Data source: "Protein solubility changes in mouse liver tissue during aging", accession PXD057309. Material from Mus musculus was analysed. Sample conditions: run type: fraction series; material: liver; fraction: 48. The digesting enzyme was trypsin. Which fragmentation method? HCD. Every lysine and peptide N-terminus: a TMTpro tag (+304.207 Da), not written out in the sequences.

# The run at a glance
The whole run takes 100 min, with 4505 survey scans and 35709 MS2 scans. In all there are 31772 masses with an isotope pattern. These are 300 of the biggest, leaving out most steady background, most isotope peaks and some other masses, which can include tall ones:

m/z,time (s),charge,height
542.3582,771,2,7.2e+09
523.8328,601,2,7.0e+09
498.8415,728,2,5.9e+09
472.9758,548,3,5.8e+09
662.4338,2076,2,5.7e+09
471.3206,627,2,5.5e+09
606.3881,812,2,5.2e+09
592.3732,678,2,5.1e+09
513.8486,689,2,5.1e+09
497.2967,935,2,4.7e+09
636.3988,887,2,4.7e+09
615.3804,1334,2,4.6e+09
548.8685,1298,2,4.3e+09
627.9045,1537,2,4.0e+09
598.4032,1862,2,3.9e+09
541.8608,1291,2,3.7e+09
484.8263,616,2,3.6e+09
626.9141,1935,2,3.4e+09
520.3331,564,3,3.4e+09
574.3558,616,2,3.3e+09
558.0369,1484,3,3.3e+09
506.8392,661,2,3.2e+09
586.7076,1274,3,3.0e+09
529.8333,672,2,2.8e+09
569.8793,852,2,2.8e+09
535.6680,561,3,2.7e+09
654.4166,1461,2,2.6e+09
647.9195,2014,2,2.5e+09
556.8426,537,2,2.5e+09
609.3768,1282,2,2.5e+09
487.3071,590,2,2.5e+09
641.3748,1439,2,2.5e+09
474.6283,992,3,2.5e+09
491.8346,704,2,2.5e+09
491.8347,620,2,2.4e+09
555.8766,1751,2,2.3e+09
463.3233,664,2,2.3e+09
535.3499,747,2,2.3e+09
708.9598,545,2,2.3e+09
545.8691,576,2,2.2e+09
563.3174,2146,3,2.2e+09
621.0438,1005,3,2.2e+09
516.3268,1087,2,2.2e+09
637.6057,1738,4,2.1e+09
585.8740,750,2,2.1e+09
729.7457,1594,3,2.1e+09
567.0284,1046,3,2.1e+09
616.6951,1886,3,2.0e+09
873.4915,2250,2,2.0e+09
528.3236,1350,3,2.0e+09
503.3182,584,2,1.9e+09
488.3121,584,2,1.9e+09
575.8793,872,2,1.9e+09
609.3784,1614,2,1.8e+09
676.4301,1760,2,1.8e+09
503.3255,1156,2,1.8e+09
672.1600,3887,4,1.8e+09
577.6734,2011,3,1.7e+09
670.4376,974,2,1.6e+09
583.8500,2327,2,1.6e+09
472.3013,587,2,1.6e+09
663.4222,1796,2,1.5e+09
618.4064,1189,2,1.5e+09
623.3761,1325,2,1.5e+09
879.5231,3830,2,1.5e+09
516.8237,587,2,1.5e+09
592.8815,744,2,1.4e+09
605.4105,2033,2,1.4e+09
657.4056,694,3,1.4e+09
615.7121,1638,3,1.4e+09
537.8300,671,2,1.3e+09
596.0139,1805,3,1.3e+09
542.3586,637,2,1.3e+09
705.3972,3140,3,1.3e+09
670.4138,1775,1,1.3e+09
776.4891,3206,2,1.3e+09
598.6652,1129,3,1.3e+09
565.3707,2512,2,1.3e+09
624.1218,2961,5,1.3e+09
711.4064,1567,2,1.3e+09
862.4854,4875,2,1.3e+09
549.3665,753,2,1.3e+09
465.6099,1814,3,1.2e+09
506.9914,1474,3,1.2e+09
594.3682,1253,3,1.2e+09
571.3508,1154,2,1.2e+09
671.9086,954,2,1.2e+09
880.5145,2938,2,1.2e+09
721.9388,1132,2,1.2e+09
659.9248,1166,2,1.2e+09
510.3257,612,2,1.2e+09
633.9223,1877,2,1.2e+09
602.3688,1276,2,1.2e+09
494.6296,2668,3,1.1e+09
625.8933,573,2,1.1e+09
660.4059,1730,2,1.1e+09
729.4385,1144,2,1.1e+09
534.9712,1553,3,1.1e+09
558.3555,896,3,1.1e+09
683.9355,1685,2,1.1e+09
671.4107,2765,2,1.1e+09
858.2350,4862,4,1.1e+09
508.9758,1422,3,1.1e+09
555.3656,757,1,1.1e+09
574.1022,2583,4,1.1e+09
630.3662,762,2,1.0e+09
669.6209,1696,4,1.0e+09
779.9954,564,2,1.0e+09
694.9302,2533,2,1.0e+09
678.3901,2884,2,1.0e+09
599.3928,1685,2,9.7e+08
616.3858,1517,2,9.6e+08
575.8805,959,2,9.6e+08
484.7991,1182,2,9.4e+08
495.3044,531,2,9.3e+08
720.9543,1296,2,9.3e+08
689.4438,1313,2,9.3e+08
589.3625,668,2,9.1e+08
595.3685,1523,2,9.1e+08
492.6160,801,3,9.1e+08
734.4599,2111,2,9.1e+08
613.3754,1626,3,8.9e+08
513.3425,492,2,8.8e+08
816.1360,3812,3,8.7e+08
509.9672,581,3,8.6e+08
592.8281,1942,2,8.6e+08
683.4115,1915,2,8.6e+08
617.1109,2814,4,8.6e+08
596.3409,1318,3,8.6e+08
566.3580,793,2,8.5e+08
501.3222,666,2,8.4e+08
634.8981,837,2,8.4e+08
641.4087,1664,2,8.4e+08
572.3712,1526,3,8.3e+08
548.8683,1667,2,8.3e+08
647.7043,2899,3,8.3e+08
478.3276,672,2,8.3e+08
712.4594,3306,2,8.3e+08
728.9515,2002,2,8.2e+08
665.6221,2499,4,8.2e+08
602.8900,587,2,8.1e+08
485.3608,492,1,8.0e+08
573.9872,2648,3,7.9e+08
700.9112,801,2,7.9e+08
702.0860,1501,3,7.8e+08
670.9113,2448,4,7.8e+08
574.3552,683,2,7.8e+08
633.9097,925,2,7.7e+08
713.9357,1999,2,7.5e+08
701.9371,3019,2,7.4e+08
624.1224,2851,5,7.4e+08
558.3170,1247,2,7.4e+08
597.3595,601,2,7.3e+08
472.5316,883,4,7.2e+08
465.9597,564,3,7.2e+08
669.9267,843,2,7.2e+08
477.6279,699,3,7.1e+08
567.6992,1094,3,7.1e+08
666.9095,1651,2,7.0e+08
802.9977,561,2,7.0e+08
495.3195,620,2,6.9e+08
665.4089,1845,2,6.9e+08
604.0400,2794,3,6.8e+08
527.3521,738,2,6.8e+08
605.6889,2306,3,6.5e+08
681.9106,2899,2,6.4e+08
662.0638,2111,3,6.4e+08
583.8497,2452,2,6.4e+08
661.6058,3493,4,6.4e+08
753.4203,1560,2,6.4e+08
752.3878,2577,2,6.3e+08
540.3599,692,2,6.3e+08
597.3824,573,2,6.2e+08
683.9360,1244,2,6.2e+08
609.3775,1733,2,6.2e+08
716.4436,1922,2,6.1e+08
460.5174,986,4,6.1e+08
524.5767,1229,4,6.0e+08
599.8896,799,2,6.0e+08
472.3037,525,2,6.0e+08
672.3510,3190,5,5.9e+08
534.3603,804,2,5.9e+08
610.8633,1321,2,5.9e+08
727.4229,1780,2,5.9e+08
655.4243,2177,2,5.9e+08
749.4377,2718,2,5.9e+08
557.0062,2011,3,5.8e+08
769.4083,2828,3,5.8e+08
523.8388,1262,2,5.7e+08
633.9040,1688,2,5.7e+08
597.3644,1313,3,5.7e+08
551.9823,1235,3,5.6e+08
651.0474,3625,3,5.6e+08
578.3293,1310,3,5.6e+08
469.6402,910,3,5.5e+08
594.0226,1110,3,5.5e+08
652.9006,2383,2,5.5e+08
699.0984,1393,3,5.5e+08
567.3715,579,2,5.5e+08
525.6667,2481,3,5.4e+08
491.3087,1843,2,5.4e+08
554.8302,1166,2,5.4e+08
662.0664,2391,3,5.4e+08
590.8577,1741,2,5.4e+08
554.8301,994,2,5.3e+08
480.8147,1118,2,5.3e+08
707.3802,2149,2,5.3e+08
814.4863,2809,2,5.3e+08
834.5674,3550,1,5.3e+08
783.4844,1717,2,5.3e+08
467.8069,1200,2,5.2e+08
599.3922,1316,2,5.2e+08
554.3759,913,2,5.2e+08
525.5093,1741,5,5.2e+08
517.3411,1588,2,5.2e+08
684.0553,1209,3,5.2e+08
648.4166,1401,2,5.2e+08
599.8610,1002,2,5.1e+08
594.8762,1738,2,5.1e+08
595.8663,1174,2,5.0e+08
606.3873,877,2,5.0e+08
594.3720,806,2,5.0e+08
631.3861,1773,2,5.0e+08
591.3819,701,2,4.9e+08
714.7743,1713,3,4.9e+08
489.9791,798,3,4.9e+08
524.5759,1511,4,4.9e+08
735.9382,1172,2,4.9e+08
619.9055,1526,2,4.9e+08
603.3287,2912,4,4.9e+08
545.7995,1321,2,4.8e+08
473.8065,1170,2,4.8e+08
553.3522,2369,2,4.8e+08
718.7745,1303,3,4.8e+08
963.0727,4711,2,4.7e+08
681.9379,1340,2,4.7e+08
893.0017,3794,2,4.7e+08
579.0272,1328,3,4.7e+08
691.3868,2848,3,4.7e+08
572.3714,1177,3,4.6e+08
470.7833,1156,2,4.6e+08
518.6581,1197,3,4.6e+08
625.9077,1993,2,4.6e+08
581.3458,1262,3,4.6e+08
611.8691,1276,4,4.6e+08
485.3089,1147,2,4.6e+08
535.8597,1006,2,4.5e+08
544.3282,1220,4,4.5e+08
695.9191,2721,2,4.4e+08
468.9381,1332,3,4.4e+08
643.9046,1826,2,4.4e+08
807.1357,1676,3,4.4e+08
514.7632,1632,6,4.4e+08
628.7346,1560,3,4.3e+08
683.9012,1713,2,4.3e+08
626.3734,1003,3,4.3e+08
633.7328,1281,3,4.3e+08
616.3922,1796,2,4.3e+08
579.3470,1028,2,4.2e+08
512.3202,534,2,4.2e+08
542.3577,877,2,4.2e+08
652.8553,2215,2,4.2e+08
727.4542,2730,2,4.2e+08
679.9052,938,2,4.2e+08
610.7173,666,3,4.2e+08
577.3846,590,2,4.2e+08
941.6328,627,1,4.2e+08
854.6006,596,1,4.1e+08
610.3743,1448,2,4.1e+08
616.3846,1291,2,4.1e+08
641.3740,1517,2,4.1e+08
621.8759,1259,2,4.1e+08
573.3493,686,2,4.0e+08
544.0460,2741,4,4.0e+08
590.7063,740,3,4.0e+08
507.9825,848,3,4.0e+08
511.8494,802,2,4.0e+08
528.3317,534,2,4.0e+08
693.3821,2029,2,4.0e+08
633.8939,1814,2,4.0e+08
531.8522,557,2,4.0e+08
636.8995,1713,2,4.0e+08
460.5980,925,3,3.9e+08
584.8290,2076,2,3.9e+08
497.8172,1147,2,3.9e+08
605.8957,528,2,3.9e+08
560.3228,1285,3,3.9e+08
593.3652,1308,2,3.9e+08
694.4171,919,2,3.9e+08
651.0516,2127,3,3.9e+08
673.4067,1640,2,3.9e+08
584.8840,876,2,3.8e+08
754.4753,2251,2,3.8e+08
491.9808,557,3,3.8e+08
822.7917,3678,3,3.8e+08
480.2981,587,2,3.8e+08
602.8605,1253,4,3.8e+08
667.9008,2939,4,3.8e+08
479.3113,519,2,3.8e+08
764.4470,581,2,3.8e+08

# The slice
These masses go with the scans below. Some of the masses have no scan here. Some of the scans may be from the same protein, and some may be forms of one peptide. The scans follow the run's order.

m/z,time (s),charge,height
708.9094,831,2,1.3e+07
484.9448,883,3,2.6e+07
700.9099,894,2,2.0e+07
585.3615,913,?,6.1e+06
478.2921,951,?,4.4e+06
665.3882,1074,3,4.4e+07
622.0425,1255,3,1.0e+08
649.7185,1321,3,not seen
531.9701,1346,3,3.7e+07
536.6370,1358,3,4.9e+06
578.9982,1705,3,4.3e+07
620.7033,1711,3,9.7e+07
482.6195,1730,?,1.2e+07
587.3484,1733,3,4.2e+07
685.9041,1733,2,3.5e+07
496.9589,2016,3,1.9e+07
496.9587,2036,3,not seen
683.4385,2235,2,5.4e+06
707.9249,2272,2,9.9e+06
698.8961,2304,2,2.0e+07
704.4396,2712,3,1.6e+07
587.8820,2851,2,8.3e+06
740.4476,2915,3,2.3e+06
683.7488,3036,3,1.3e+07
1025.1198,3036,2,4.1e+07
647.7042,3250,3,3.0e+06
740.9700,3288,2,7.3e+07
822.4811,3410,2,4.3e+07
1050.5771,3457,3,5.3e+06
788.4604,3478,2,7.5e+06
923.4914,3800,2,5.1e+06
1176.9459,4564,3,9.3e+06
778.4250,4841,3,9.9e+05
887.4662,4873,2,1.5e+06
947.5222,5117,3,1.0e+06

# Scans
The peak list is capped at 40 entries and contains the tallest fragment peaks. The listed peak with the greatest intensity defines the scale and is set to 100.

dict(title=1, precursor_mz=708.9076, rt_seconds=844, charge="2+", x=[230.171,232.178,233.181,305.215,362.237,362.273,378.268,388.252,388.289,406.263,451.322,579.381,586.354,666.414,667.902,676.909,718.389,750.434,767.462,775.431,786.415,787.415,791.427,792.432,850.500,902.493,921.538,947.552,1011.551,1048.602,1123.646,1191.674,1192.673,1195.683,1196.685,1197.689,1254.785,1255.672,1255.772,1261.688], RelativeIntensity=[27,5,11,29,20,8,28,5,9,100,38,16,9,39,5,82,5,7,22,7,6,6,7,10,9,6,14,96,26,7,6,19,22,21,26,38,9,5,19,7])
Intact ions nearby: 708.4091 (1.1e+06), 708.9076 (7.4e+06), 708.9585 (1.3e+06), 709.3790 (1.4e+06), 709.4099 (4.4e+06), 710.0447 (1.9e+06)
Annotation: y1 = 451.322 | y2 = 579.381 | y3 = 666.414 | y4 = 767.462 | y6 = 1011.551 | b1 = 406.263 | y4-NH3 = 750.434 | y5-CH4SO = 850.500 | y6-CH4SO = 947.552 | b3-CH4SO = 586.354 | b6-CH4SO = 902.493 | a1 = 378.268 | prec-CH4SO++ = 676.909 | cleaved tag = 305.215
Suggested sequence: TPM[Oxidation]TSQK - 99%
Source protein: Hydroxyacyl-coenzyme A dehydrogenase, mitochondrial (Hadh, Q61425)

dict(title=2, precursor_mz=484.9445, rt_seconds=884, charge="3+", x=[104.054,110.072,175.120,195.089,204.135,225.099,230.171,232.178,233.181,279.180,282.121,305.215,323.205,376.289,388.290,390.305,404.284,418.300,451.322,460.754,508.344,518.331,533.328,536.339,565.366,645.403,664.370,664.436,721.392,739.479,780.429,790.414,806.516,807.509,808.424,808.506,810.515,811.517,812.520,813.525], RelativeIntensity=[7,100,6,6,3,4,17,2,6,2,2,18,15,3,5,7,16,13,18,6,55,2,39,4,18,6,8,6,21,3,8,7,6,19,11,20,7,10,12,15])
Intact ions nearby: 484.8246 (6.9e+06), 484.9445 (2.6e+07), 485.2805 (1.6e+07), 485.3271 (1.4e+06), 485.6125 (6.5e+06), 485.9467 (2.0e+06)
Annotation: y1 = 451.322 | y2 = 508.344 | y3 = 645.403 | y3++ = 323.205 | y6++ = 460.754 | b1 = 418.300 | b2 = 533.328 | b3 = 664.370 | b4 = 721.392 | b5 = 808.424 | b5-H2O = 790.414 | a1 = 390.305 | a5 = 780.429 | internal-HG = 195.089 | internal-SH = 225.099 | internal-GSH = 282.121 | imm. M = 104.054 | imm. H = 110.072 | cleaved tag = 305.215
Suggested sequence: IDMGSHGK - 99%
Source protein: ERBB receptor feedback inhibitor 1 (Errfi1, Q99JZ7)

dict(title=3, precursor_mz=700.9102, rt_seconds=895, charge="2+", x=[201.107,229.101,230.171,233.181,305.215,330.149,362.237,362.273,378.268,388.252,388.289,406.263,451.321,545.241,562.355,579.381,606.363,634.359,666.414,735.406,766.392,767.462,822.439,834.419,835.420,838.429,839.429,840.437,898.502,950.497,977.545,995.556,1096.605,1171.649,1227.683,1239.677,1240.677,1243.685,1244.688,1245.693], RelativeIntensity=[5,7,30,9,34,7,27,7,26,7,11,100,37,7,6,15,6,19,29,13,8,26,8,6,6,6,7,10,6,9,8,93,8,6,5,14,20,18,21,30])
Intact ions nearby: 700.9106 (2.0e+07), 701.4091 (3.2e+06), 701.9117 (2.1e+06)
Relative to scan 1, the neutral mass is about 15.99 Da lighter. Shared peaks include that scan's b1, y1, y2, y3 and y4. Moved by the same mass: that scan's y6 to 995.556.
Annotation: y1 = 451.321 | y2 = 579.381 | y3 = 666.414 | y4 = 767.462 | y5 = 898.502 | y6 = 995.556 | b1 = 406.263 | b3 = 634.359 | b4 = 735.406 | b5 = 822.439 | b6 = 950.497 | y2-NH3 = 562.355 | y6-H2O = 977.545 | a1 = 378.268 | a3 = 606.363 | internal-PM-CO = 201.107 | internal-PM = 229.101 | internal-PMT = 330.149 | internal-PMTSQ = 545.241 | cleaved tag = 305.215
Suggested sequence: TPMTSQK - 99%
Source protein: Hydroxyacyl-coenzyme A dehydrogenase, mitochondrial (Hadh, Q61425)

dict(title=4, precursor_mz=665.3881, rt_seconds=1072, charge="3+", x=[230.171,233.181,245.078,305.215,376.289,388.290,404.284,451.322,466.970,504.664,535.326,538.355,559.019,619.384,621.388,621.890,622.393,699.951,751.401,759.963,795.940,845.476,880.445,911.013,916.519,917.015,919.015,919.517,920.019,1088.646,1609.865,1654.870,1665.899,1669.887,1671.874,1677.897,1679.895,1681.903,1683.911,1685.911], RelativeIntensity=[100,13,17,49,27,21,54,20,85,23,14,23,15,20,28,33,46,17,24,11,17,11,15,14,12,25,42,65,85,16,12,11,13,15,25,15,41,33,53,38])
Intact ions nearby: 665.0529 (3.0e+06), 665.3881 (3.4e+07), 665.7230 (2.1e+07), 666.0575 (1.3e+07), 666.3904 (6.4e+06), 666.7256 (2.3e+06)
Annotation: y1 = 451.322 | y2 = 538.355 | y9++ = 795.940 | b1 = 404.284 | b2 = 535.326 | b4 = 751.401 | b5 = 880.445 | a1 = 376.289 | cleaved tag = 305.215
Suggested sequence: VMTDESGKSK - 99%
Source protein: Polyadenylate-binding protein 1 (Pabpc1, P29341)

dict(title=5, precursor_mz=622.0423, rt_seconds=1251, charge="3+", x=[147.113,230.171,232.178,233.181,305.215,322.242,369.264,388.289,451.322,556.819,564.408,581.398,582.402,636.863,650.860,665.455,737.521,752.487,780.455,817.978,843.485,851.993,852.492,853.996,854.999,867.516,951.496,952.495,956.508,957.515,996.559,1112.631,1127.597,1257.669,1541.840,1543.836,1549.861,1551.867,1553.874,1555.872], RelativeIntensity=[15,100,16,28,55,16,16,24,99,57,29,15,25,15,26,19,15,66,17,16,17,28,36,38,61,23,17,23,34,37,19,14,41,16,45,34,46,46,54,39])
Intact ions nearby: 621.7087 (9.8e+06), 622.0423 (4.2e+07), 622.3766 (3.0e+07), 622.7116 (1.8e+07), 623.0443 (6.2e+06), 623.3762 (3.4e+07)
Annotation: y1 = 451.322 | y2 = 564.408 | y3 = 665.455 | y4 = 752.487 | y5 = 867.516 | y6 = 996.559 | y7 = 1127.597 | b1 = 737.521 | b1++ = 369.264 | b4 = 1112.631 | b4++ = 556.819 | b6++ = 650.860 | cleaved tag = 305.215
Suggested sequence: KMEDSTLK - 99%
Source protein: Sulfotransferase 1 family member D1 (Sult1d1, Q3UZZ6)

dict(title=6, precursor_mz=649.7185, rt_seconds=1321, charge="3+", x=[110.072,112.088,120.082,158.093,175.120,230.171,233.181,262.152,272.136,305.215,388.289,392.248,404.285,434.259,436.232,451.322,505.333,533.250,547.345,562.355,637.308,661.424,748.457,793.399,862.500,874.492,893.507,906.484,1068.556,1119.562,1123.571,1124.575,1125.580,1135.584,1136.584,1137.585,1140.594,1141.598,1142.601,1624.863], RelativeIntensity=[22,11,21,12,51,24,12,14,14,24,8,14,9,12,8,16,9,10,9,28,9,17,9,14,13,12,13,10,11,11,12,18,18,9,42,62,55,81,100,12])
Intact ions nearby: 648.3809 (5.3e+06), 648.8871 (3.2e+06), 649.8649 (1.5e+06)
Annotation: y1 = 175.120 | y2 = 262.152 | b1 = 434.259 | b2 = 547.345 | b7 = 1140.594 | y1-NH3 = 158.093 | b7-NH3 = 1123.571 | imm. H = 110.072 | imm. R-NH3 = 112.088 | cleaved tag = 305.215
Suggested sequence: ELHLDNNKLSR - 99%
Source protein: Biglycan (Bgn, P28653)

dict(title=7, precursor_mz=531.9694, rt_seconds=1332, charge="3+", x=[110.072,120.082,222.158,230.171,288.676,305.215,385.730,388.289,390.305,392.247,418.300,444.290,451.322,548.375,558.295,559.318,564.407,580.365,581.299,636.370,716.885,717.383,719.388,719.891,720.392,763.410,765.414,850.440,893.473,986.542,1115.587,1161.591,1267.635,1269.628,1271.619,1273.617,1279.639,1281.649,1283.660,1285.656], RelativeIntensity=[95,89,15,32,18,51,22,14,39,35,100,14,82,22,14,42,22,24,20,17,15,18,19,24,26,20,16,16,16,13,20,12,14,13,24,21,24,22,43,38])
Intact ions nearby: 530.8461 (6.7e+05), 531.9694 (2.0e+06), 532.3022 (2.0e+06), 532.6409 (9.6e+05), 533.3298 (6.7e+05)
Annotation: y1 = 451.322 | y2 = 580.365 | b2++ = 288.676 | y7-H2O = 1115.587 | y7-H2O++ = 558.295 | b2-NH3 = 559.318 | b4-NH3 = 763.410 | b5-NH3 = 850.440 | imm. F = 120.082 | cleaved tag = 305.215
Suggested sequence: RDFGSFEK - 90%
Source protein: Superoxide dismutase [Mn], mitochondrial (Sod2, P09671)

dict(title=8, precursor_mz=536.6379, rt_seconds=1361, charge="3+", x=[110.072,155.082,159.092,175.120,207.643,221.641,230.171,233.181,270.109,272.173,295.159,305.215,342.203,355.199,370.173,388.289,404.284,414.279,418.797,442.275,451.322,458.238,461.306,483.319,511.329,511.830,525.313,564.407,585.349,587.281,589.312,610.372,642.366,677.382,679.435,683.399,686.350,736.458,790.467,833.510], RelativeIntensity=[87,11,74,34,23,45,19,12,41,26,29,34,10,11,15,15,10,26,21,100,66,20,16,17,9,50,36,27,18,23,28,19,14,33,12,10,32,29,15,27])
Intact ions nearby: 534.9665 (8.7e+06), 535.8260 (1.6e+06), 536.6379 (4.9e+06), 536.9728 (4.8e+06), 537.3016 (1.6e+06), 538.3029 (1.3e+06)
Annotation: y1 = 451.322 | y2 = 564.407 | y3 = 679.435 | y4 = 736.458 | y5 = 833.510 | b1 = 442.275 | b1++ = 221.641 | b2 = 589.312 | b2++ = 295.159 | b2-CH4SO = 525.313 | a1 = 414.279 | internal-PG = 155.082 | internal-PGD = 270.109 | imm. H = 110.072 | imm. W = 159.092 | cleaved tag = 305.215
Suggested sequence: HM[Oxidation]WPGDIK - 99%
Source protein: Alpha-amylase 1 (Amy1, P00687) (or a close relative)

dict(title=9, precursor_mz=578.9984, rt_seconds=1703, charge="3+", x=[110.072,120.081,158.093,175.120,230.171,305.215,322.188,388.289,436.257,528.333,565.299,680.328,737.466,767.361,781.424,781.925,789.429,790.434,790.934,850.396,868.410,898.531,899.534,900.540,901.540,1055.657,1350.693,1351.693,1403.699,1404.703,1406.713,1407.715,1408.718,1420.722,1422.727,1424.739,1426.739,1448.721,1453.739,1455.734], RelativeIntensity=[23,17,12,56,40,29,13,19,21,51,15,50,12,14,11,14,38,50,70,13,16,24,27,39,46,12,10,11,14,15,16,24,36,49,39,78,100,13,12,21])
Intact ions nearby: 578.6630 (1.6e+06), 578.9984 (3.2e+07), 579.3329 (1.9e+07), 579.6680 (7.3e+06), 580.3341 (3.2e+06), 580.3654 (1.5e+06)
Annotation: y1 = 175.120 | y2 = 322.188 | y6 = 1055.657 | y6++ = 528.333 | b1 = 436.257 | b2 = 565.299 | b3 = 680.328 | b4 = 767.361 | b5 = 868.410 | y1-NH3 = 158.093 | y3-NH3 = 737.466 | b5-H2O = 850.396 | imm. F = 120.081 | cleaved tag = 305.215
Suggested sequence: MEDSTLKFR - 99%
Source protein: Sulfotransferase 1 family member D1 (Sult1d1, Q3UZZ6)

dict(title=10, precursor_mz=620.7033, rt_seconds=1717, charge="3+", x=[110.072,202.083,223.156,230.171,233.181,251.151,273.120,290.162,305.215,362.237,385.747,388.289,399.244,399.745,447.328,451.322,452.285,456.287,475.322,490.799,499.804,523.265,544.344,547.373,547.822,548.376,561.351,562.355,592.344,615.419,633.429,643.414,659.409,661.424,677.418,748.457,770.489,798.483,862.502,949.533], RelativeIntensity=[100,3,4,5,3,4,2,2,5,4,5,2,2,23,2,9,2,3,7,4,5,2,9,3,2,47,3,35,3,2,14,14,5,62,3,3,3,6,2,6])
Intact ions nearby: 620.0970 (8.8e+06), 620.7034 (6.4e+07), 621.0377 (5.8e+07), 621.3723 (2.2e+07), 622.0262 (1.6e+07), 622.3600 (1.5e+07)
Annotation: y1 = 451.322 | y2 = 548.376 | y3 = 677.418 | y4 = 748.457 | y5 = 862.502 | y6 = 949.533 | b1 = 362.237 | b2 = 475.322 | b3 = 562.355 | b4 = 661.424 | b5 = 798.483 | b5++ = 399.745 | b6++ = 456.287 | b7++ = 499.804 | b9++ = 592.344 | y3-H2O = 659.409 | b3-H2O = 544.344 | b4-H2O = 643.414 | b7-H2O++ = 490.799 | b8-H2O++ = 547.822 | a2 = 447.328 | a4 = 633.429 | a5 = 770.489 | internal-SN = 202.083 | internal-HI-CO = 223.156 | internal-HI = 251.151 | internal-SNA = 273.120 | imm. H = 110.072 | cleaved tag = 305.215
Suggested sequence: GISVHISNAEPK - 99%
Source protein: TAR DNA-binding protein 43 (Tardbp, Q921F2)

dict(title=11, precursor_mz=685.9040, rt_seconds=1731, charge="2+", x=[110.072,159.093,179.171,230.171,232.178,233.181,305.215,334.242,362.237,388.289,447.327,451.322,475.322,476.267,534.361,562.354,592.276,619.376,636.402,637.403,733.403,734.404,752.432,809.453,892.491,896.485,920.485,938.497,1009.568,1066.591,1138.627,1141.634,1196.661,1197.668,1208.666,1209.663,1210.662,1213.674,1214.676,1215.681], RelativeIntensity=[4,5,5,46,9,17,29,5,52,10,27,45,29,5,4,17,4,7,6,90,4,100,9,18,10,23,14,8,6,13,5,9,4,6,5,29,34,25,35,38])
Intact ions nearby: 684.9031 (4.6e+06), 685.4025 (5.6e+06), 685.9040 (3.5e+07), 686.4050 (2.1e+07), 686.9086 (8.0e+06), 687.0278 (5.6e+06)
Annotation: y1 = 451.322 | y2 = 637.403 | y3 = 752.432 | y4 = 809.453 | y5 = 896.485 | y6 = 1009.568 | b1 = 362.237 | b2 = 475.322 | b3 = 562.354 | b4 = 619.376 | b5 = 734.404 | b6 = 920.485 | a1 = 334.242 | a2 = 447.327 | a3 = 534.361 | a6 = 892.491 | imm. W = 159.093 | cleaved tag = 305.215
Suggested sequence: GISGDWK - 99%
Source protein: Sulfotransferase 1 family member D1 (Sult1d1, Q3UZZ6) (or a close relative)

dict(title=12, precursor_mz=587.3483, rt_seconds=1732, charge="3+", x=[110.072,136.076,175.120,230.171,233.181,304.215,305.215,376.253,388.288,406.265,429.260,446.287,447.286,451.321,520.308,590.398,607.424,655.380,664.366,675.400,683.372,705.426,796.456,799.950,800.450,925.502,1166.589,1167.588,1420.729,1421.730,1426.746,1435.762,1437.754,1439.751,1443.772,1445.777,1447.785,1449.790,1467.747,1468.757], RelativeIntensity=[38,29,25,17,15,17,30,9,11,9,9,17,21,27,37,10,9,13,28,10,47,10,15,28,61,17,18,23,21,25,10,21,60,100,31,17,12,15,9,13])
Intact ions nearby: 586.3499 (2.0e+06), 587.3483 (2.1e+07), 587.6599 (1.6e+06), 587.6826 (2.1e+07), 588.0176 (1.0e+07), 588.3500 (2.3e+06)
Annotation: y1 = 451.321 | y2 = 607.424 | y2++ = 304.215 | b1 = 406.265 | b2 = 520.308 | b3 = 683.372 | b4 = 796.456 | b5 = 925.502 | y2-NH3 = 590.398 | y3-NH3 = 705.426 | a3 = 655.380 | imm. Y = 136.076 | cleaved tag = 305.215
Suggested sequence: TNYLELDRK - 99%
Source protein: Syntaxin-binding protein 3 (Stxbp3, Q60770)

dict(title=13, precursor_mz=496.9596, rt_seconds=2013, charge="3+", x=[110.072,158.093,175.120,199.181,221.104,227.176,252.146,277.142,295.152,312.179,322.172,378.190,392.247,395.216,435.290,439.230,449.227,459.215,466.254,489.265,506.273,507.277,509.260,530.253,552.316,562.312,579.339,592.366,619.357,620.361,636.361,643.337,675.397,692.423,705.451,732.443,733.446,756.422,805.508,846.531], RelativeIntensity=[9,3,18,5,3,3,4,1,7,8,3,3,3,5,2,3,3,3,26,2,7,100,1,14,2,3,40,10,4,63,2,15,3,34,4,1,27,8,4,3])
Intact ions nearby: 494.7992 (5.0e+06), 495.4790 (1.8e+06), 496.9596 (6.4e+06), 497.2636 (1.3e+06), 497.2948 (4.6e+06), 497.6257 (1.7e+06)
Annotation: y1 = 175.120 | y2 = 312.179 | y3 = 459.215 | y4 = 530.253 | y5 = 643.337 | y5++ = 322.172 | y6 = 756.422 | b1 = 392.247 | b2 = 507.277 | b3 = 620.361 | b4 = 733.446 | b5 = 846.531 | y1-NH3 = 158.093 | y2-NH3 = 295.152 | y3-CH4SO = 395.216 | y4-CH4SO = 466.254 | y5-CH4SO = 579.339 | y6-CH4SO = 692.423 | y7-CH4SO = 805.508 | b2-H2O = 489.265 | a3 = 592.366 | a4 = 705.451 | internal-II-CO = 199.181 | internal-II = 227.176 | imm. H = 110.072
Suggested sequence: SDIIILAM[Oxidation]HR - 99%
Source protein: Metalloreductase STEAP4 (Steap4, Q923B6)

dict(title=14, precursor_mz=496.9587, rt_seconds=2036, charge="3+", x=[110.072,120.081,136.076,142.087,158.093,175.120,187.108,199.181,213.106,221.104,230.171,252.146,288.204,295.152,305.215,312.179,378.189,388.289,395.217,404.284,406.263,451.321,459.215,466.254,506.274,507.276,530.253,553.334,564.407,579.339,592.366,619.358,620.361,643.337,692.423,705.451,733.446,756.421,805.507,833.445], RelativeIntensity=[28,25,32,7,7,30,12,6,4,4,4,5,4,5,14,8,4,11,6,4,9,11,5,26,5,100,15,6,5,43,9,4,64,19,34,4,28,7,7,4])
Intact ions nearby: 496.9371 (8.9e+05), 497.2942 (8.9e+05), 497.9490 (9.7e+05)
Same precursor as scan 13 and at about the same time. Recurring here: that scan's b3, b4, y1, y2, y3, y4, y5 and y6.
Annotation: y1 = 175.120 | y2 = 312.179 | y3 = 459.215 | y4 = 530.253 | y5 = 643.337 | y6 = 756.421 | b2 = 507.276 | b3 = 620.361 | b4 = 733.446 | y1-NH3 = 158.093 | y2-NH3 = 295.152 | y3-CH4SO = 395.217 | y4-CH4SO = 466.254 | y5-CH4SO = 579.339 | y6-CH4SO = 692.423 | y7-CH4SO = 805.507 | a3 = 592.366 | a4 = 705.451 | imm. H = 110.072 | cleaved tag = 305.215
Suggested sequence: SDIIILAM[Oxidation]HR - 99%
Source protein: Metalloreductase STEAP4 (Steap4, Q923B6)

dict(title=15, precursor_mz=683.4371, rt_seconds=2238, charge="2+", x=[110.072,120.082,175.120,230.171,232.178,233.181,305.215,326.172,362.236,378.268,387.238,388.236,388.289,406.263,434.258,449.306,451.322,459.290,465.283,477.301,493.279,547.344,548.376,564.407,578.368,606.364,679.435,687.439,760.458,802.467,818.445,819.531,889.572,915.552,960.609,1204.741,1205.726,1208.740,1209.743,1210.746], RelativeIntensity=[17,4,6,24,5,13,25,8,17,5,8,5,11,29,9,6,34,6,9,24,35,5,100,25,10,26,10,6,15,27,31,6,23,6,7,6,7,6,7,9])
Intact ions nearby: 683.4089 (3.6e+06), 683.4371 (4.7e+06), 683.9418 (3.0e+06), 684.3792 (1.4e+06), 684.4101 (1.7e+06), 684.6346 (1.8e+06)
Annotation: y1 = 451.322 | y2 = 564.407 | y3 = 679.435 | y5 = 889.572 | y6 = 960.609 | b1 = 406.263 | b2 = 477.301 | b4 = 687.439 | b5 = 802.467 | b6 = 915.552 | b2-H2O = 459.290 | a1 = 378.268 | a2 = 449.306 | internal-PLD = 326.172 | cleaved tag = 305.215
Suggested sequence: TAPLDLK - 99%
Source protein: Histamine N-methyltransferase (Hnmt, Q91VF2)

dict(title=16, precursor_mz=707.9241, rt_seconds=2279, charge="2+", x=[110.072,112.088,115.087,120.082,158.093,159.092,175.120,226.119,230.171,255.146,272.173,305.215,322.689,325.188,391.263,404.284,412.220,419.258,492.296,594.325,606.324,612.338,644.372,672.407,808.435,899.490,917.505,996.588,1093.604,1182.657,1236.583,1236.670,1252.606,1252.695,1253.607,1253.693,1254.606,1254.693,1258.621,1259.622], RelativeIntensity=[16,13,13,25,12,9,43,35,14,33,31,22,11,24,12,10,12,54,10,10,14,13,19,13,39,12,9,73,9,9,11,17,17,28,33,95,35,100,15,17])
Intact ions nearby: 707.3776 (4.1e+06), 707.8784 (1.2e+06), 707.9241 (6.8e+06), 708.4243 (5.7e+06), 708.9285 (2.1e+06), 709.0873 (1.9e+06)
Annotation: y1 = 175.120 | y2 = 272.173 | y6 = 672.407 | y9 = 996.588 | b1 = 419.258 | b3 = 644.372 | b6 = 917.505 | y1-NH3 = 158.093 | y2-NH3 = 255.146 | b6-H2O = 899.490 | a1 = 391.263 | internal-PQV = 325.188 | internal-PQVS = 412.220 | internal-PQVSSL = 612.338 | imm. R-NH3 = 112.088 | cleaved tag = 305.215
Suggested sequence: NPQVSSLLPR - 99%
Source protein: Metalloreductase STEAP4 (Steap4, Q923B6)

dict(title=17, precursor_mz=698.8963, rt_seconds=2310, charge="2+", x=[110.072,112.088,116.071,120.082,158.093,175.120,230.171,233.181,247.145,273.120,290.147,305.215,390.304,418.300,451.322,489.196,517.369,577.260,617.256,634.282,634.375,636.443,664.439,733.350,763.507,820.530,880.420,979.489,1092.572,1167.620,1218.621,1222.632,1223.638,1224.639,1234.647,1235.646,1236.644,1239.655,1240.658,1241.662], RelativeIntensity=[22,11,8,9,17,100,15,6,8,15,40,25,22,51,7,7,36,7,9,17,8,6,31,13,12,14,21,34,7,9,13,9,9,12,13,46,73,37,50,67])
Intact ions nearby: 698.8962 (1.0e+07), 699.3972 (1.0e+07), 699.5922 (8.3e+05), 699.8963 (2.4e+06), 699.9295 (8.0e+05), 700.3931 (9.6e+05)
Annotation: y1 = 175.120 | y2 = 290.147 | y5 = 577.260 | y6 = 634.282 | y7 = 733.350 | y8 = 880.420 | y9 = 979.489 | b1 = 418.300 | b2 = 517.369 | b3 = 664.439 | b4 = 763.507 | b5 = 820.530 | y1-NH3 = 158.093 | y2-NH3 = 273.120 | y4-NH3 = 489.196 | y6-NH3 = 617.256 | a1 = 390.304 | a3 = 636.443 | internal-VF = 247.145 | imm. R-NH3 = 112.088 | imm. F = 120.082 | cleaved tag = 305.215
Suggested sequence: LVFVGASEDR - 99%
Source protein: Peroxisomal ATPase PEX6 (Pex6, Q99LC9)

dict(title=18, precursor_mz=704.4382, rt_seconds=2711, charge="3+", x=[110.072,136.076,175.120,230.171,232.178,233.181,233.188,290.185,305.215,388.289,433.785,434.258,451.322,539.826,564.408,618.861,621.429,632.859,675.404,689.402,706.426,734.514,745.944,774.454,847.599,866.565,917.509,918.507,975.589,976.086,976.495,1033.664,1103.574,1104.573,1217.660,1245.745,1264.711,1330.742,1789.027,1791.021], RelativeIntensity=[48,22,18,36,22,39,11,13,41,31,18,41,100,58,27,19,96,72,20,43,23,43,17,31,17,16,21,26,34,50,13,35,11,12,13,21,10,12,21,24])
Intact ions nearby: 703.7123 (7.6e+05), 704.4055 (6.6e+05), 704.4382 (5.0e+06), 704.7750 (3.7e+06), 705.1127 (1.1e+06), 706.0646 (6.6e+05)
Annotation: y1 = 451.322 | y2 = 564.408 | y3 = 621.429 | y4 = 734.514 | y5 = 847.599 | y7 = 1033.664 | y9 = 1245.745 | b1 = 434.258 | b2 = 866.565 | b2++ = 433.785 | b4++ = 539.826 | b6 = 1264.711 | b6++ = 632.859 | b7++ = 689.402 | b8++ = 745.944 | b9++ = 774.454 | cleaved tag = 305.215
Suggested sequence: EKPDGELLGIK - 99%
Source protein: Treacle protein (Tcof1, O08784)

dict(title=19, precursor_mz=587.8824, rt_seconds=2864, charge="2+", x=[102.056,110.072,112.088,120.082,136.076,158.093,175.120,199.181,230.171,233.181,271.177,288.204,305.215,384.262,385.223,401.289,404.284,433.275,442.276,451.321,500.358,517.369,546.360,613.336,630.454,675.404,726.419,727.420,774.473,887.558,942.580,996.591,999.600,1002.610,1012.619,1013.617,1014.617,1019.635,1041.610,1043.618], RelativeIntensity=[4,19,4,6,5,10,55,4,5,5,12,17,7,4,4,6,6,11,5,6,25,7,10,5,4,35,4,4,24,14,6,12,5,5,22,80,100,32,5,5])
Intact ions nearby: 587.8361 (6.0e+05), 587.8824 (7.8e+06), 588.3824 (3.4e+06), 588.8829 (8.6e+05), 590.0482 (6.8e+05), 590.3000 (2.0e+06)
Annotation: y1 = 175.120 | y2 = 288.204 | y3 = 401.289 | y4 = 500.358 | b2 = 433.275 | b3 = 546.360 | b4 = 675.404 | b5 = 774.473 | b6 = 887.558 | y1-NH3 = 158.093 | y2-NH3 = 271.177 | y3-NH3 = 384.262 | imm. E = 102.056 | imm. R-NH3 = 112.088 | cleaved tag = 305.215
Suggested sequence: GAIEVLIR - 99%
Source protein: RNA-binding protein 25 (Rbm25, B2RY56)

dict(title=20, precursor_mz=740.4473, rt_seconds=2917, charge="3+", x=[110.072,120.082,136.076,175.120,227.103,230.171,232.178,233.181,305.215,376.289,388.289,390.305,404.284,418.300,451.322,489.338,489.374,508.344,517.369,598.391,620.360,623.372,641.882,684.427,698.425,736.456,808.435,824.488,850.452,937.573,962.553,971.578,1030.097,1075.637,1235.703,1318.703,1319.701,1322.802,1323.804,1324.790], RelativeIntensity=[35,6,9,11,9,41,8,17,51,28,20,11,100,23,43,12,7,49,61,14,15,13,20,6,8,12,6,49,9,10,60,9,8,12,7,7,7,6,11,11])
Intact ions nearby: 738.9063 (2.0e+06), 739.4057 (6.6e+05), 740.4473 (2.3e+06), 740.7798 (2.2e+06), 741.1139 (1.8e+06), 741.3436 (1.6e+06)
Annotation: y1 = 451.322 | y2 = 598.391 | y4 = 824.488 | y5 = 937.573 | b1 = 418.300 | b3 = 620.360 | b5 = 850.452 | b6++ = 641.882 | b7++ = 698.425 | a1 = 390.305 | imm. F = 120.082 | cleaved tag = 305.215
Suggested sequence: ISDTEKLPEFK - 99%
Source protein: Phosphorylase b kinase regulatory subunit beta (Phkb, Q7TSH2)

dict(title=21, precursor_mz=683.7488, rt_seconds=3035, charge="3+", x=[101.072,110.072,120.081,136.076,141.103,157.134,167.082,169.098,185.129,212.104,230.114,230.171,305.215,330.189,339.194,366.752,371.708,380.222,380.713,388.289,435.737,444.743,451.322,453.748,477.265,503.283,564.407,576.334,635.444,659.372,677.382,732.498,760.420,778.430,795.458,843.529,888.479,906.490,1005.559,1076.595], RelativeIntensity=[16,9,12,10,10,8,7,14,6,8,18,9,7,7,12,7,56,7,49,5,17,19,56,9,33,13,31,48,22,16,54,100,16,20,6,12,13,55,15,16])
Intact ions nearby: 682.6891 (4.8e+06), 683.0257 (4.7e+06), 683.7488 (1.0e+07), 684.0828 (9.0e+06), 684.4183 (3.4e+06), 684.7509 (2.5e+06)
Annotation: y1 = 451.322 | y2 = 564.407 | y3 = 635.444 | y4 = 732.498 | y4++ = 366.752 | b2 = 477.265 | b3 = 576.334 | b4 = 677.382 | b5 = 778.430 | b6 = 906.490 | b7 = 1005.559 | b8 = 1076.595 | y5-NH3 = 843.529 | b4-H2O = 659.372 | b5-H2O = 760.420 | b6-H2O = 888.479 | internal-PA-CO = 141.103 | internal-AL-CO = 157.134 | internal-PA = 169.098 | internal-AL = 185.129 | internal-TQ-H2O = 212.104 | internal-TQ = 230.114 | imm. Q = 101.072 | cleaved tag = 305.215
Suggested sequence: GDVTTQVALQPALK - 99%
Source protein: Superoxide dismutase [Mn], mitochondrial (Sod2, P09671)

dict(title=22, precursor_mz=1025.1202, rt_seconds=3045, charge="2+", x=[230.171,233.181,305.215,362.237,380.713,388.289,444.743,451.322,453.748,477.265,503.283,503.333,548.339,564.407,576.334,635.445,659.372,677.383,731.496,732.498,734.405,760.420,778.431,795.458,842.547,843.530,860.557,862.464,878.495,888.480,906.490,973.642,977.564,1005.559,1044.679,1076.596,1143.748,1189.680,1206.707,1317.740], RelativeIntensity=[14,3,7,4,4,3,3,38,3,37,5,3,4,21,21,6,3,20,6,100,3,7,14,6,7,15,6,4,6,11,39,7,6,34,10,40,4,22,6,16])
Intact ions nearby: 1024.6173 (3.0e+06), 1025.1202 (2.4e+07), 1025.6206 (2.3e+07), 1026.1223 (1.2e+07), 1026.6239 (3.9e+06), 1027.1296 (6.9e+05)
Same neutral mass as scan 21, in a different charge state and at about the same time. Shared peaks include scan 21's b5, b6, b7, b8, y1, y2, y3 and y4.
Annotation: y1 = 451.322 | y2 = 564.407 | y3 = 635.445 | y4 = 732.498 | y5 = 860.557 | y6 = 973.642 | y7 = 1044.679 | y8 = 1143.748 | b1 = 362.237 | b2 = 477.265 | b3 = 576.334 | b4 = 677.383 | b5 = 778.431 | b6 = 906.490 | b7 = 1005.559 | b8 = 1076.596 | b9 = 1189.680 | b10 = 1317.740 | y5-NH3 = 843.530 | b4-H2O = 659.372 | b5-H2O = 760.420 | b6-H2O = 888.480 | a3 = 548.339 | a6 = 878.495 | a7 = 977.564 | cleaved tag = 305.215
Suggested sequence: GDVTTQVALQPALK - 99%
Source protein: Superoxide dismutase [Mn], mitochondrial (Sod2, P09671)

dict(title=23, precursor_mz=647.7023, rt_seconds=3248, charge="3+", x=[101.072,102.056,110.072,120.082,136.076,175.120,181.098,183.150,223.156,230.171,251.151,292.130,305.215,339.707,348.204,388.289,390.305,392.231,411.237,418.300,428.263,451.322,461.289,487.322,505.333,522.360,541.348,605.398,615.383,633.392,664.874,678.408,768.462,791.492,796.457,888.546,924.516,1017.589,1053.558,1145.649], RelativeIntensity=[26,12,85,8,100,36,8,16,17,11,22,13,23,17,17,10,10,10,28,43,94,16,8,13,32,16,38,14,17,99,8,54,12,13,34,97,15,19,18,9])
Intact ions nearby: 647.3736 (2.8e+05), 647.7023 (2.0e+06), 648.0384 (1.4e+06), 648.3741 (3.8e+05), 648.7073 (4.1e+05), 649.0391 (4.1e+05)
Annotation: y1 = 175.120 | y4 = 428.263 | y5 = 541.348 | y6 = 678.408 | y6++ = 339.707 | y7 = 791.492 | y8 = 888.546 | y9 = 1017.589 | y10 = 1145.649 | b1 = 418.300 | b2 = 505.333 | b3 = 633.392 | b4 = 796.457 | b5 = 924.516 | b6 = 1053.558 | y4-NH3 = 411.237 | b2-H2O = 487.322 | b3-H2O = 615.383 | a1 = 390.305 | a3 = 605.398 | a4 = 768.462 | internal-IH-CO = 223.156 | internal-IH = 251.151 | internal-QY = 292.130 | internal-PIH = 348.204 | internal-PIHL = 461.289 | imm. Q = 101.072 | imm. E = 102.056 | imm. H = 110.072 | imm. Y = 136.076 | cleaved tag = 305.215
Suggested sequence: LSQYQEPIHLPGVR - 99%
Source protein: Propionyl-CoA carboxylase alpha chain, mitochondrial (Pcca, Q91ZA3)

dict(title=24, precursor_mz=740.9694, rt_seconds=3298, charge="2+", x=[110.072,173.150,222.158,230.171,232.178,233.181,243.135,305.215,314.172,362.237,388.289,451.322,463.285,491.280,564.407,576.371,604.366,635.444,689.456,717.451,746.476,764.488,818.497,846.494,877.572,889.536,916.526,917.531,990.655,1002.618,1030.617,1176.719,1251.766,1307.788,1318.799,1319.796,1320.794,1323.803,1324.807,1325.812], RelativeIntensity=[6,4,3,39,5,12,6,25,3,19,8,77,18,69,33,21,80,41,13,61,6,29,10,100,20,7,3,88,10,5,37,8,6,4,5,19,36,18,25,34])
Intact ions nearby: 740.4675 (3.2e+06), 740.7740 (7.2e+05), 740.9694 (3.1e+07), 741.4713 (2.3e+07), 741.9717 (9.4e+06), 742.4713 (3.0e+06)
Annotation: y1 = 451.322 | y2 = 564.407 | y3 = 635.444 | y4 = 764.488 | y5 = 877.572 | y6 = 990.655 | b1 = 362.237 | b2 = 491.280 | b3 = 604.366 | b4 = 717.451 | b5 = 846.494 | b6 = 917.531 | b7 = 1030.617 | y4-H2O = 746.476 | a2 = 463.285 | a3 = 576.371 | a4 = 689.456 | a5 = 818.497 | a6 = 889.536 | a7 = 1002.618 | internal-EL = 243.135 | internal-LEA = 314.172 | cleaved tag = 305.215
Suggested sequence: GELLEAIK - 99%
Source protein: Superoxide dismutase [Mn], mitochondrial (Sod2, P09671)

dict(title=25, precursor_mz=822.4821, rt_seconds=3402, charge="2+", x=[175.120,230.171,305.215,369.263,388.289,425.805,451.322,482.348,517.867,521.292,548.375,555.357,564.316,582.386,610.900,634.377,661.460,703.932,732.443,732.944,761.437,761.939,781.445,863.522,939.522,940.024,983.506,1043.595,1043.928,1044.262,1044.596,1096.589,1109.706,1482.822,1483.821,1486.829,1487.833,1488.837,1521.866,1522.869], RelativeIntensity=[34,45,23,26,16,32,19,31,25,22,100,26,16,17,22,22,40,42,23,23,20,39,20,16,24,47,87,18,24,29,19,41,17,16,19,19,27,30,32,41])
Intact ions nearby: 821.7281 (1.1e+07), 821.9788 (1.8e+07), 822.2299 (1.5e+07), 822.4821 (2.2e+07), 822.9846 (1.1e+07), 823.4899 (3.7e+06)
Annotation: y1 = 451.322 | y2 = 548.375 | y3 = 661.460 | y5 = 863.522 | b2 = 521.292 | b3 = 634.377 | b4 = 781.445 | b6 = 983.506 | b7 = 1096.589 | cleaved tag = 305.215
Suggested sequence: SELFSDLPK - 99%
Source protein: Probable arginine--tRNA ligase, mitochondrial (Rars2, Q3U186)

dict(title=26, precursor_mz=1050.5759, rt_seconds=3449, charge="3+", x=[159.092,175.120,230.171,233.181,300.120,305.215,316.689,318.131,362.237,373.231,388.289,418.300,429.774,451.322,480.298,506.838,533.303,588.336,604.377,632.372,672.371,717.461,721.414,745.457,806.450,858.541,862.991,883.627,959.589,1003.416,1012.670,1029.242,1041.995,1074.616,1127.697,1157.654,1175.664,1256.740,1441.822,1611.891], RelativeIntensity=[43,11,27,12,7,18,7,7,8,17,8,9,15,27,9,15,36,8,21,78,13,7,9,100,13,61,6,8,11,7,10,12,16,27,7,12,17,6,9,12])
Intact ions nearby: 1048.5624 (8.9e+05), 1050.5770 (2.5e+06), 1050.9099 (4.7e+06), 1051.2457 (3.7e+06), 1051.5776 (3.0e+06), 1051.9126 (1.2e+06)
Annotation: y1 = 451.322 | y2 = 883.627 | y3 = 1012.670 | y3++ = 506.838 | y4 = 1127.697 | y5 = 1256.740 | y7 = 1441.822 | y7++ = 721.414 | b1 = 362.237 | b3 = 533.303 | b4 = 632.372 | b5 = 745.457 | b6 = 858.541 | b7 = 959.589 | b8 = 1074.616 | b9 = 1175.664 | y9-CH4SO = 1611.891 | b9-H2O = 1157.654 | a4 = 604.377 | a5 = 717.461 | prec-CH4SO+++ = 1029.242 | internal-TDT-H2O = 300.120 | internal-TDT = 318.131 | imm. W = 159.092 | cleaved tag = 305.215
Suggested sequence: GGNVLITDTWISM[Oxidation]GQEDEKK - 98%
Source protein: Ornithine transcarbamylase, mitochondrial (Otc, P11725)

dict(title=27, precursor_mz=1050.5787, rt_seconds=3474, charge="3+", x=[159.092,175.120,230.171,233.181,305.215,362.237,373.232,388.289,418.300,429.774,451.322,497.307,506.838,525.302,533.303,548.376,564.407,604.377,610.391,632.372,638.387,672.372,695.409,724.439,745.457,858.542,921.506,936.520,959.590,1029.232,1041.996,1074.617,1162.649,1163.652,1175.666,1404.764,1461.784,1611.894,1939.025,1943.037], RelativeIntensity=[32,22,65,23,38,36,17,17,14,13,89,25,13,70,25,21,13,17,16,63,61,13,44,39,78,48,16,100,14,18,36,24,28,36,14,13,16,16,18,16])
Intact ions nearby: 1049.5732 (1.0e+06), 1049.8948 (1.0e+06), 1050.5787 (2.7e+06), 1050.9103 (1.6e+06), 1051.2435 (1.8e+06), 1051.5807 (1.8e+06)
Same precursor as scan 26 and at about the same time. The peaks in common include scan 26's b4, b5, b6, b7, b8, b9, y1 and y3++.
Annotation: y1 = 451.322 | y3++ = 506.838 | b1 = 362.237 | b3 = 533.303 | b4 = 632.372 | b5 = 745.457 | b6 = 858.542 | b7 = 959.590 | b8 = 1074.617 | b9 = 1175.666 | y9-CH4SO = 1611.894 | a4 = 604.377 | imm. W = 159.092 | cleaved tag = 305.215
Suggested sequence: GGNVLITDTWISM[Oxidation]GQEDEKK - 98%
Source protein: Ornithine transcarbamylase, mitochondrial (Otc, P11725)

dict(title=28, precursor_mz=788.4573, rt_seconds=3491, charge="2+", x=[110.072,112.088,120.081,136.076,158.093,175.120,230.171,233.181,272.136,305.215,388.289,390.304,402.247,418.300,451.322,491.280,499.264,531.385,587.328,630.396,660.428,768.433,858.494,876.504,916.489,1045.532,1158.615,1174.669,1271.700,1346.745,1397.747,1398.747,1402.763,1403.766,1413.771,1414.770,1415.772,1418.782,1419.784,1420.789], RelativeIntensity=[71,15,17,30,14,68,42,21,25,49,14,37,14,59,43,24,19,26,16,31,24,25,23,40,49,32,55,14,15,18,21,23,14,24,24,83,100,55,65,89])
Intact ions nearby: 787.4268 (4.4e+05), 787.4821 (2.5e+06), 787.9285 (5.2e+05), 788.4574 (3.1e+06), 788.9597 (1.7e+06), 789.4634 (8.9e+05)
Annotation: y1 = 175.120 | y3 = 402.247 | y5 = 587.328 | y8 = 916.489 | y9 = 1045.532 | y10 = 1158.615 | b1 = 418.300 | b2 = 531.385 | b3 = 660.428 | b5 = 876.504 | b8 = 1174.669 | y1-NH3 = 158.093 | y2-NH3 = 272.136 | y4-NH3 = 499.264 | b5-H2O = 858.494 | a1 = 390.304 | imm. R-NH3 = 112.088 | cleaved tag = 305.215
Suggested sequence: LLEESIANLNR - 99%
Source protein: Glucocorticoid receptor (Nr3c1, P06537)

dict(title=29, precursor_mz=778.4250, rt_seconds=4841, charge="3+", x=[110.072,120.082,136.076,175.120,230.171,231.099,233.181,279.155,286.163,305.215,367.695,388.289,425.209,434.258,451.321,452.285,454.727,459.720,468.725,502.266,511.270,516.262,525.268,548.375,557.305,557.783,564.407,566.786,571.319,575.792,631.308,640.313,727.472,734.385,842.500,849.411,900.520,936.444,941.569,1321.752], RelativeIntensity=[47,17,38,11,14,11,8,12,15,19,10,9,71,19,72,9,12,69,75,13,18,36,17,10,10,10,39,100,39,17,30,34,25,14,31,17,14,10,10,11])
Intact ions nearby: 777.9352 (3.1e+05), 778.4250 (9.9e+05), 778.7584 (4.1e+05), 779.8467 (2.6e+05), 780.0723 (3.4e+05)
Annotation: y1 = 451.321 | y2 = 564.407 | y3 = 727.472 | y4 = 842.500 | y5 = 941.569 | b1 = 434.258 | b2 = 571.319 | b2++ = 286.163 | b3 = 734.385 | b3++ = 367.695 | b4 = 849.411 | b4++ = 425.209 | b5 = 936.444 | b5++ = 468.725 | b6++ = 525.268 | b7++ = 575.792 | b8++ = 640.313 | b5-H2O++ = 459.720 | b6-H2O++ = 516.262 | b7-H2O++ = 566.786 | b8-H2O++ = 631.308 | internal-TE = 231.099 | imm. H = 110.072 | imm. Y = 136.076 | cleaved tag = 305.215
Suggested sequence: EHYDSLTELVDYLK - 99%
Source protein: Metalloreductase STEAP4 (Steap4, Q923B6)

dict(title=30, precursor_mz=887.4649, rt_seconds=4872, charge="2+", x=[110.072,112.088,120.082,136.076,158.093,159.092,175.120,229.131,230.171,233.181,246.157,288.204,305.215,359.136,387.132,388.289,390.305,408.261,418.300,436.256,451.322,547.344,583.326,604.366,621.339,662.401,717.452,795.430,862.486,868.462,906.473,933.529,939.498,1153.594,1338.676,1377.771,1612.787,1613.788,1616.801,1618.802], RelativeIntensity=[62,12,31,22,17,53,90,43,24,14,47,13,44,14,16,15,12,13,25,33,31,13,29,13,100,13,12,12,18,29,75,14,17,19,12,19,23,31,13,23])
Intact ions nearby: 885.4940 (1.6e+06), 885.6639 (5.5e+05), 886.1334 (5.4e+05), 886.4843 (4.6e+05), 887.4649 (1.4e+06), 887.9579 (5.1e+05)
Annotation: y1 = 175.120 | y2 = 246.157 | y5 = 621.339 | y8 = 906.473 | y12 = 1338.676 | b1 = 436.256 | b2 = 583.326 | b5 = 868.462 | b6 = 939.498 | b8 = 1153.594 | y1-NH3 = 158.093 | y2-NH3 = 229.131 | a1 = 408.261 | imm. R-NH3 = 112.088 | imm. F = 120.082 | cleaved tag = 305.215
Suggested sequence: MFLGDAVDVFEAR - 99%
Source protein: Nucleoporin p58/p45 (Nup58, Q8R332)

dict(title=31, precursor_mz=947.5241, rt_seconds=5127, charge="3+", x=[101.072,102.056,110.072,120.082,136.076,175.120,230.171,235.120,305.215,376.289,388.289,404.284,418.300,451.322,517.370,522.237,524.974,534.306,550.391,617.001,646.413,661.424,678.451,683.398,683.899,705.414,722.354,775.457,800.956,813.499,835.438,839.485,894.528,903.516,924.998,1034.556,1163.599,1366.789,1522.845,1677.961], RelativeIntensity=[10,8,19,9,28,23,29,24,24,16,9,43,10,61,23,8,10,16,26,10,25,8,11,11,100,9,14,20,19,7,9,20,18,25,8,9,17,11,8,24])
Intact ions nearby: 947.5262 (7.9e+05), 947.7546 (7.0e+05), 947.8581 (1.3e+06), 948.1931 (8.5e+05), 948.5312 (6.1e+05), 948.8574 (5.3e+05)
Annotation: y1 = 175.120 | y4 = 522.237 | y6 = 722.354 | y7 = 835.438 | y12 = 1677.961 | y12++ = 839.485 | b1 = 404.284 | b2 = 517.370 | b3 = 646.413 | b4 = 775.457 | b5 = 903.516 | b6 = 1034.556 | b7 = 1163.599 | a1 = 376.289 | imm. Q = 101.072 | imm. E = 102.056 | cleaved tag = 305.215
Suggested sequence: VIEEQMEPALEKLSIMSER - 99%
Source protein: Leucine-rich PPR motif-containing protein, mitochondrial (Lrpprc, Q6PB66)

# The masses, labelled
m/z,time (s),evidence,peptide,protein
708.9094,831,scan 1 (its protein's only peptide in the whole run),TPM[Oxidation]TSQK,Hadh (rests on one peptide)
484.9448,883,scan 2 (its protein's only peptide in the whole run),IDMGSHGK,Errfi1 (rests on one peptide)
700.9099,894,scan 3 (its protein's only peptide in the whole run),TPMTSQK,Hadh (rests on one peptide)
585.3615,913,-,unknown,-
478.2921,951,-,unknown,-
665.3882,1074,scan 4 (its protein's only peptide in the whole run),VMTDESGKSK,Pabpc1 (rests on one peptide)
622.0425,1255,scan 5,KMEDSTLK,Sult1d1
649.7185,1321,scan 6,ELHLDNNKLSR,Bgn
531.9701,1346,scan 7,RDFGSFEK,Sod2
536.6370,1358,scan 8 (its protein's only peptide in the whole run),HM[Oxidation]WPGDIK,Amy1 (or a close relative) (rests on one peptide)
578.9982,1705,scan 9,MEDSTLKFR,Sult1d1
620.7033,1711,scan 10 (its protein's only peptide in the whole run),GISVHISNAEPK,Tardbp (rests on one peptide)
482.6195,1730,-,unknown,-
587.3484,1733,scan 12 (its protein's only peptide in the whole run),TNYLELDRK,Stxbp3 (rests on one peptide)
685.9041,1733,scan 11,GISGDWK,Sult1d1 (or a close relative)
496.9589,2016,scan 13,SDIIILAM[Oxidation]HR,Steap4
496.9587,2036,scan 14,SDIIILAM[Oxidation]HR,Steap4
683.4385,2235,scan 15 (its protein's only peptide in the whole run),TAPLDLK,Hnmt (rests on one peptide)
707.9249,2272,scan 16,NPQVSSLLPR,Steap4
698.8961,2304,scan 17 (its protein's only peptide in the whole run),LVFVGASEDR,Pex6 (rests on one peptide)
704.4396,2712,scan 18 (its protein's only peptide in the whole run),EKPDGELLGIK,Tcof1 (rests on one peptide)
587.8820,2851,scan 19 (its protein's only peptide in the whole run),GAIEVLIR,Rbm25 (rests on one peptide)
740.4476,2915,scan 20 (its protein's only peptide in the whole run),ISDTEKLPEFK,Phkb (rests on one peptide)
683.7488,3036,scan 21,GDVTTQVALQPALK,Sod2
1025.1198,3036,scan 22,GDVTTQVALQPALK,Sod2
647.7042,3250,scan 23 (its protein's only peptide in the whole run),LSQYQEPIHLPGVR,Pcca (rests on one peptide)
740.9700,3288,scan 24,GELLEAIK,Sod2
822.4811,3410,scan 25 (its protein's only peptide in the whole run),SELFSDLPK,Rars2 (rests on one peptide)
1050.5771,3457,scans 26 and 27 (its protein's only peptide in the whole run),GGNVLITDTWISM[Oxidation]GQEDEKK,Otc (rests on one peptide)
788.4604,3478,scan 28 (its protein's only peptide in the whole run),LLEESIANLNR,Nr3c1 (rests on one peptide)
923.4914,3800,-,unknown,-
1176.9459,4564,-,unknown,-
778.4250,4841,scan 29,EHYDSLTELVDYLK,Steap4
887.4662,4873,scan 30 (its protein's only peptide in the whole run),MFLGDAVDVFEAR,Nup58 (rests on one peptide)
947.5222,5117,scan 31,VIEEQMEPALEKLSIMSER,Lrpprc

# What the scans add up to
- Scans 5, 9 and 11: 3 peptides of Sulfotransferase 1 family member D1 (Sult1d1, Q3UZZ6). These scans cover residues 259-265 and 283-292 of its 295 residues. 1 of the peptides could also come from a close relative.
- Scans 7, 21, 22 and 24: 3 peptides of Superoxide dismutase [Mn], mitochondrial (Sod2, P09671). These scans cover residues 76-89 and 115-130 of its 222 residues.
- Scans 13, 14, 16 and 29: 3 peptides of Metalloreductase STEAP4 (Steap4, Q923B6). These scans cover residues 51-60 and 74-97 of its 470 residues.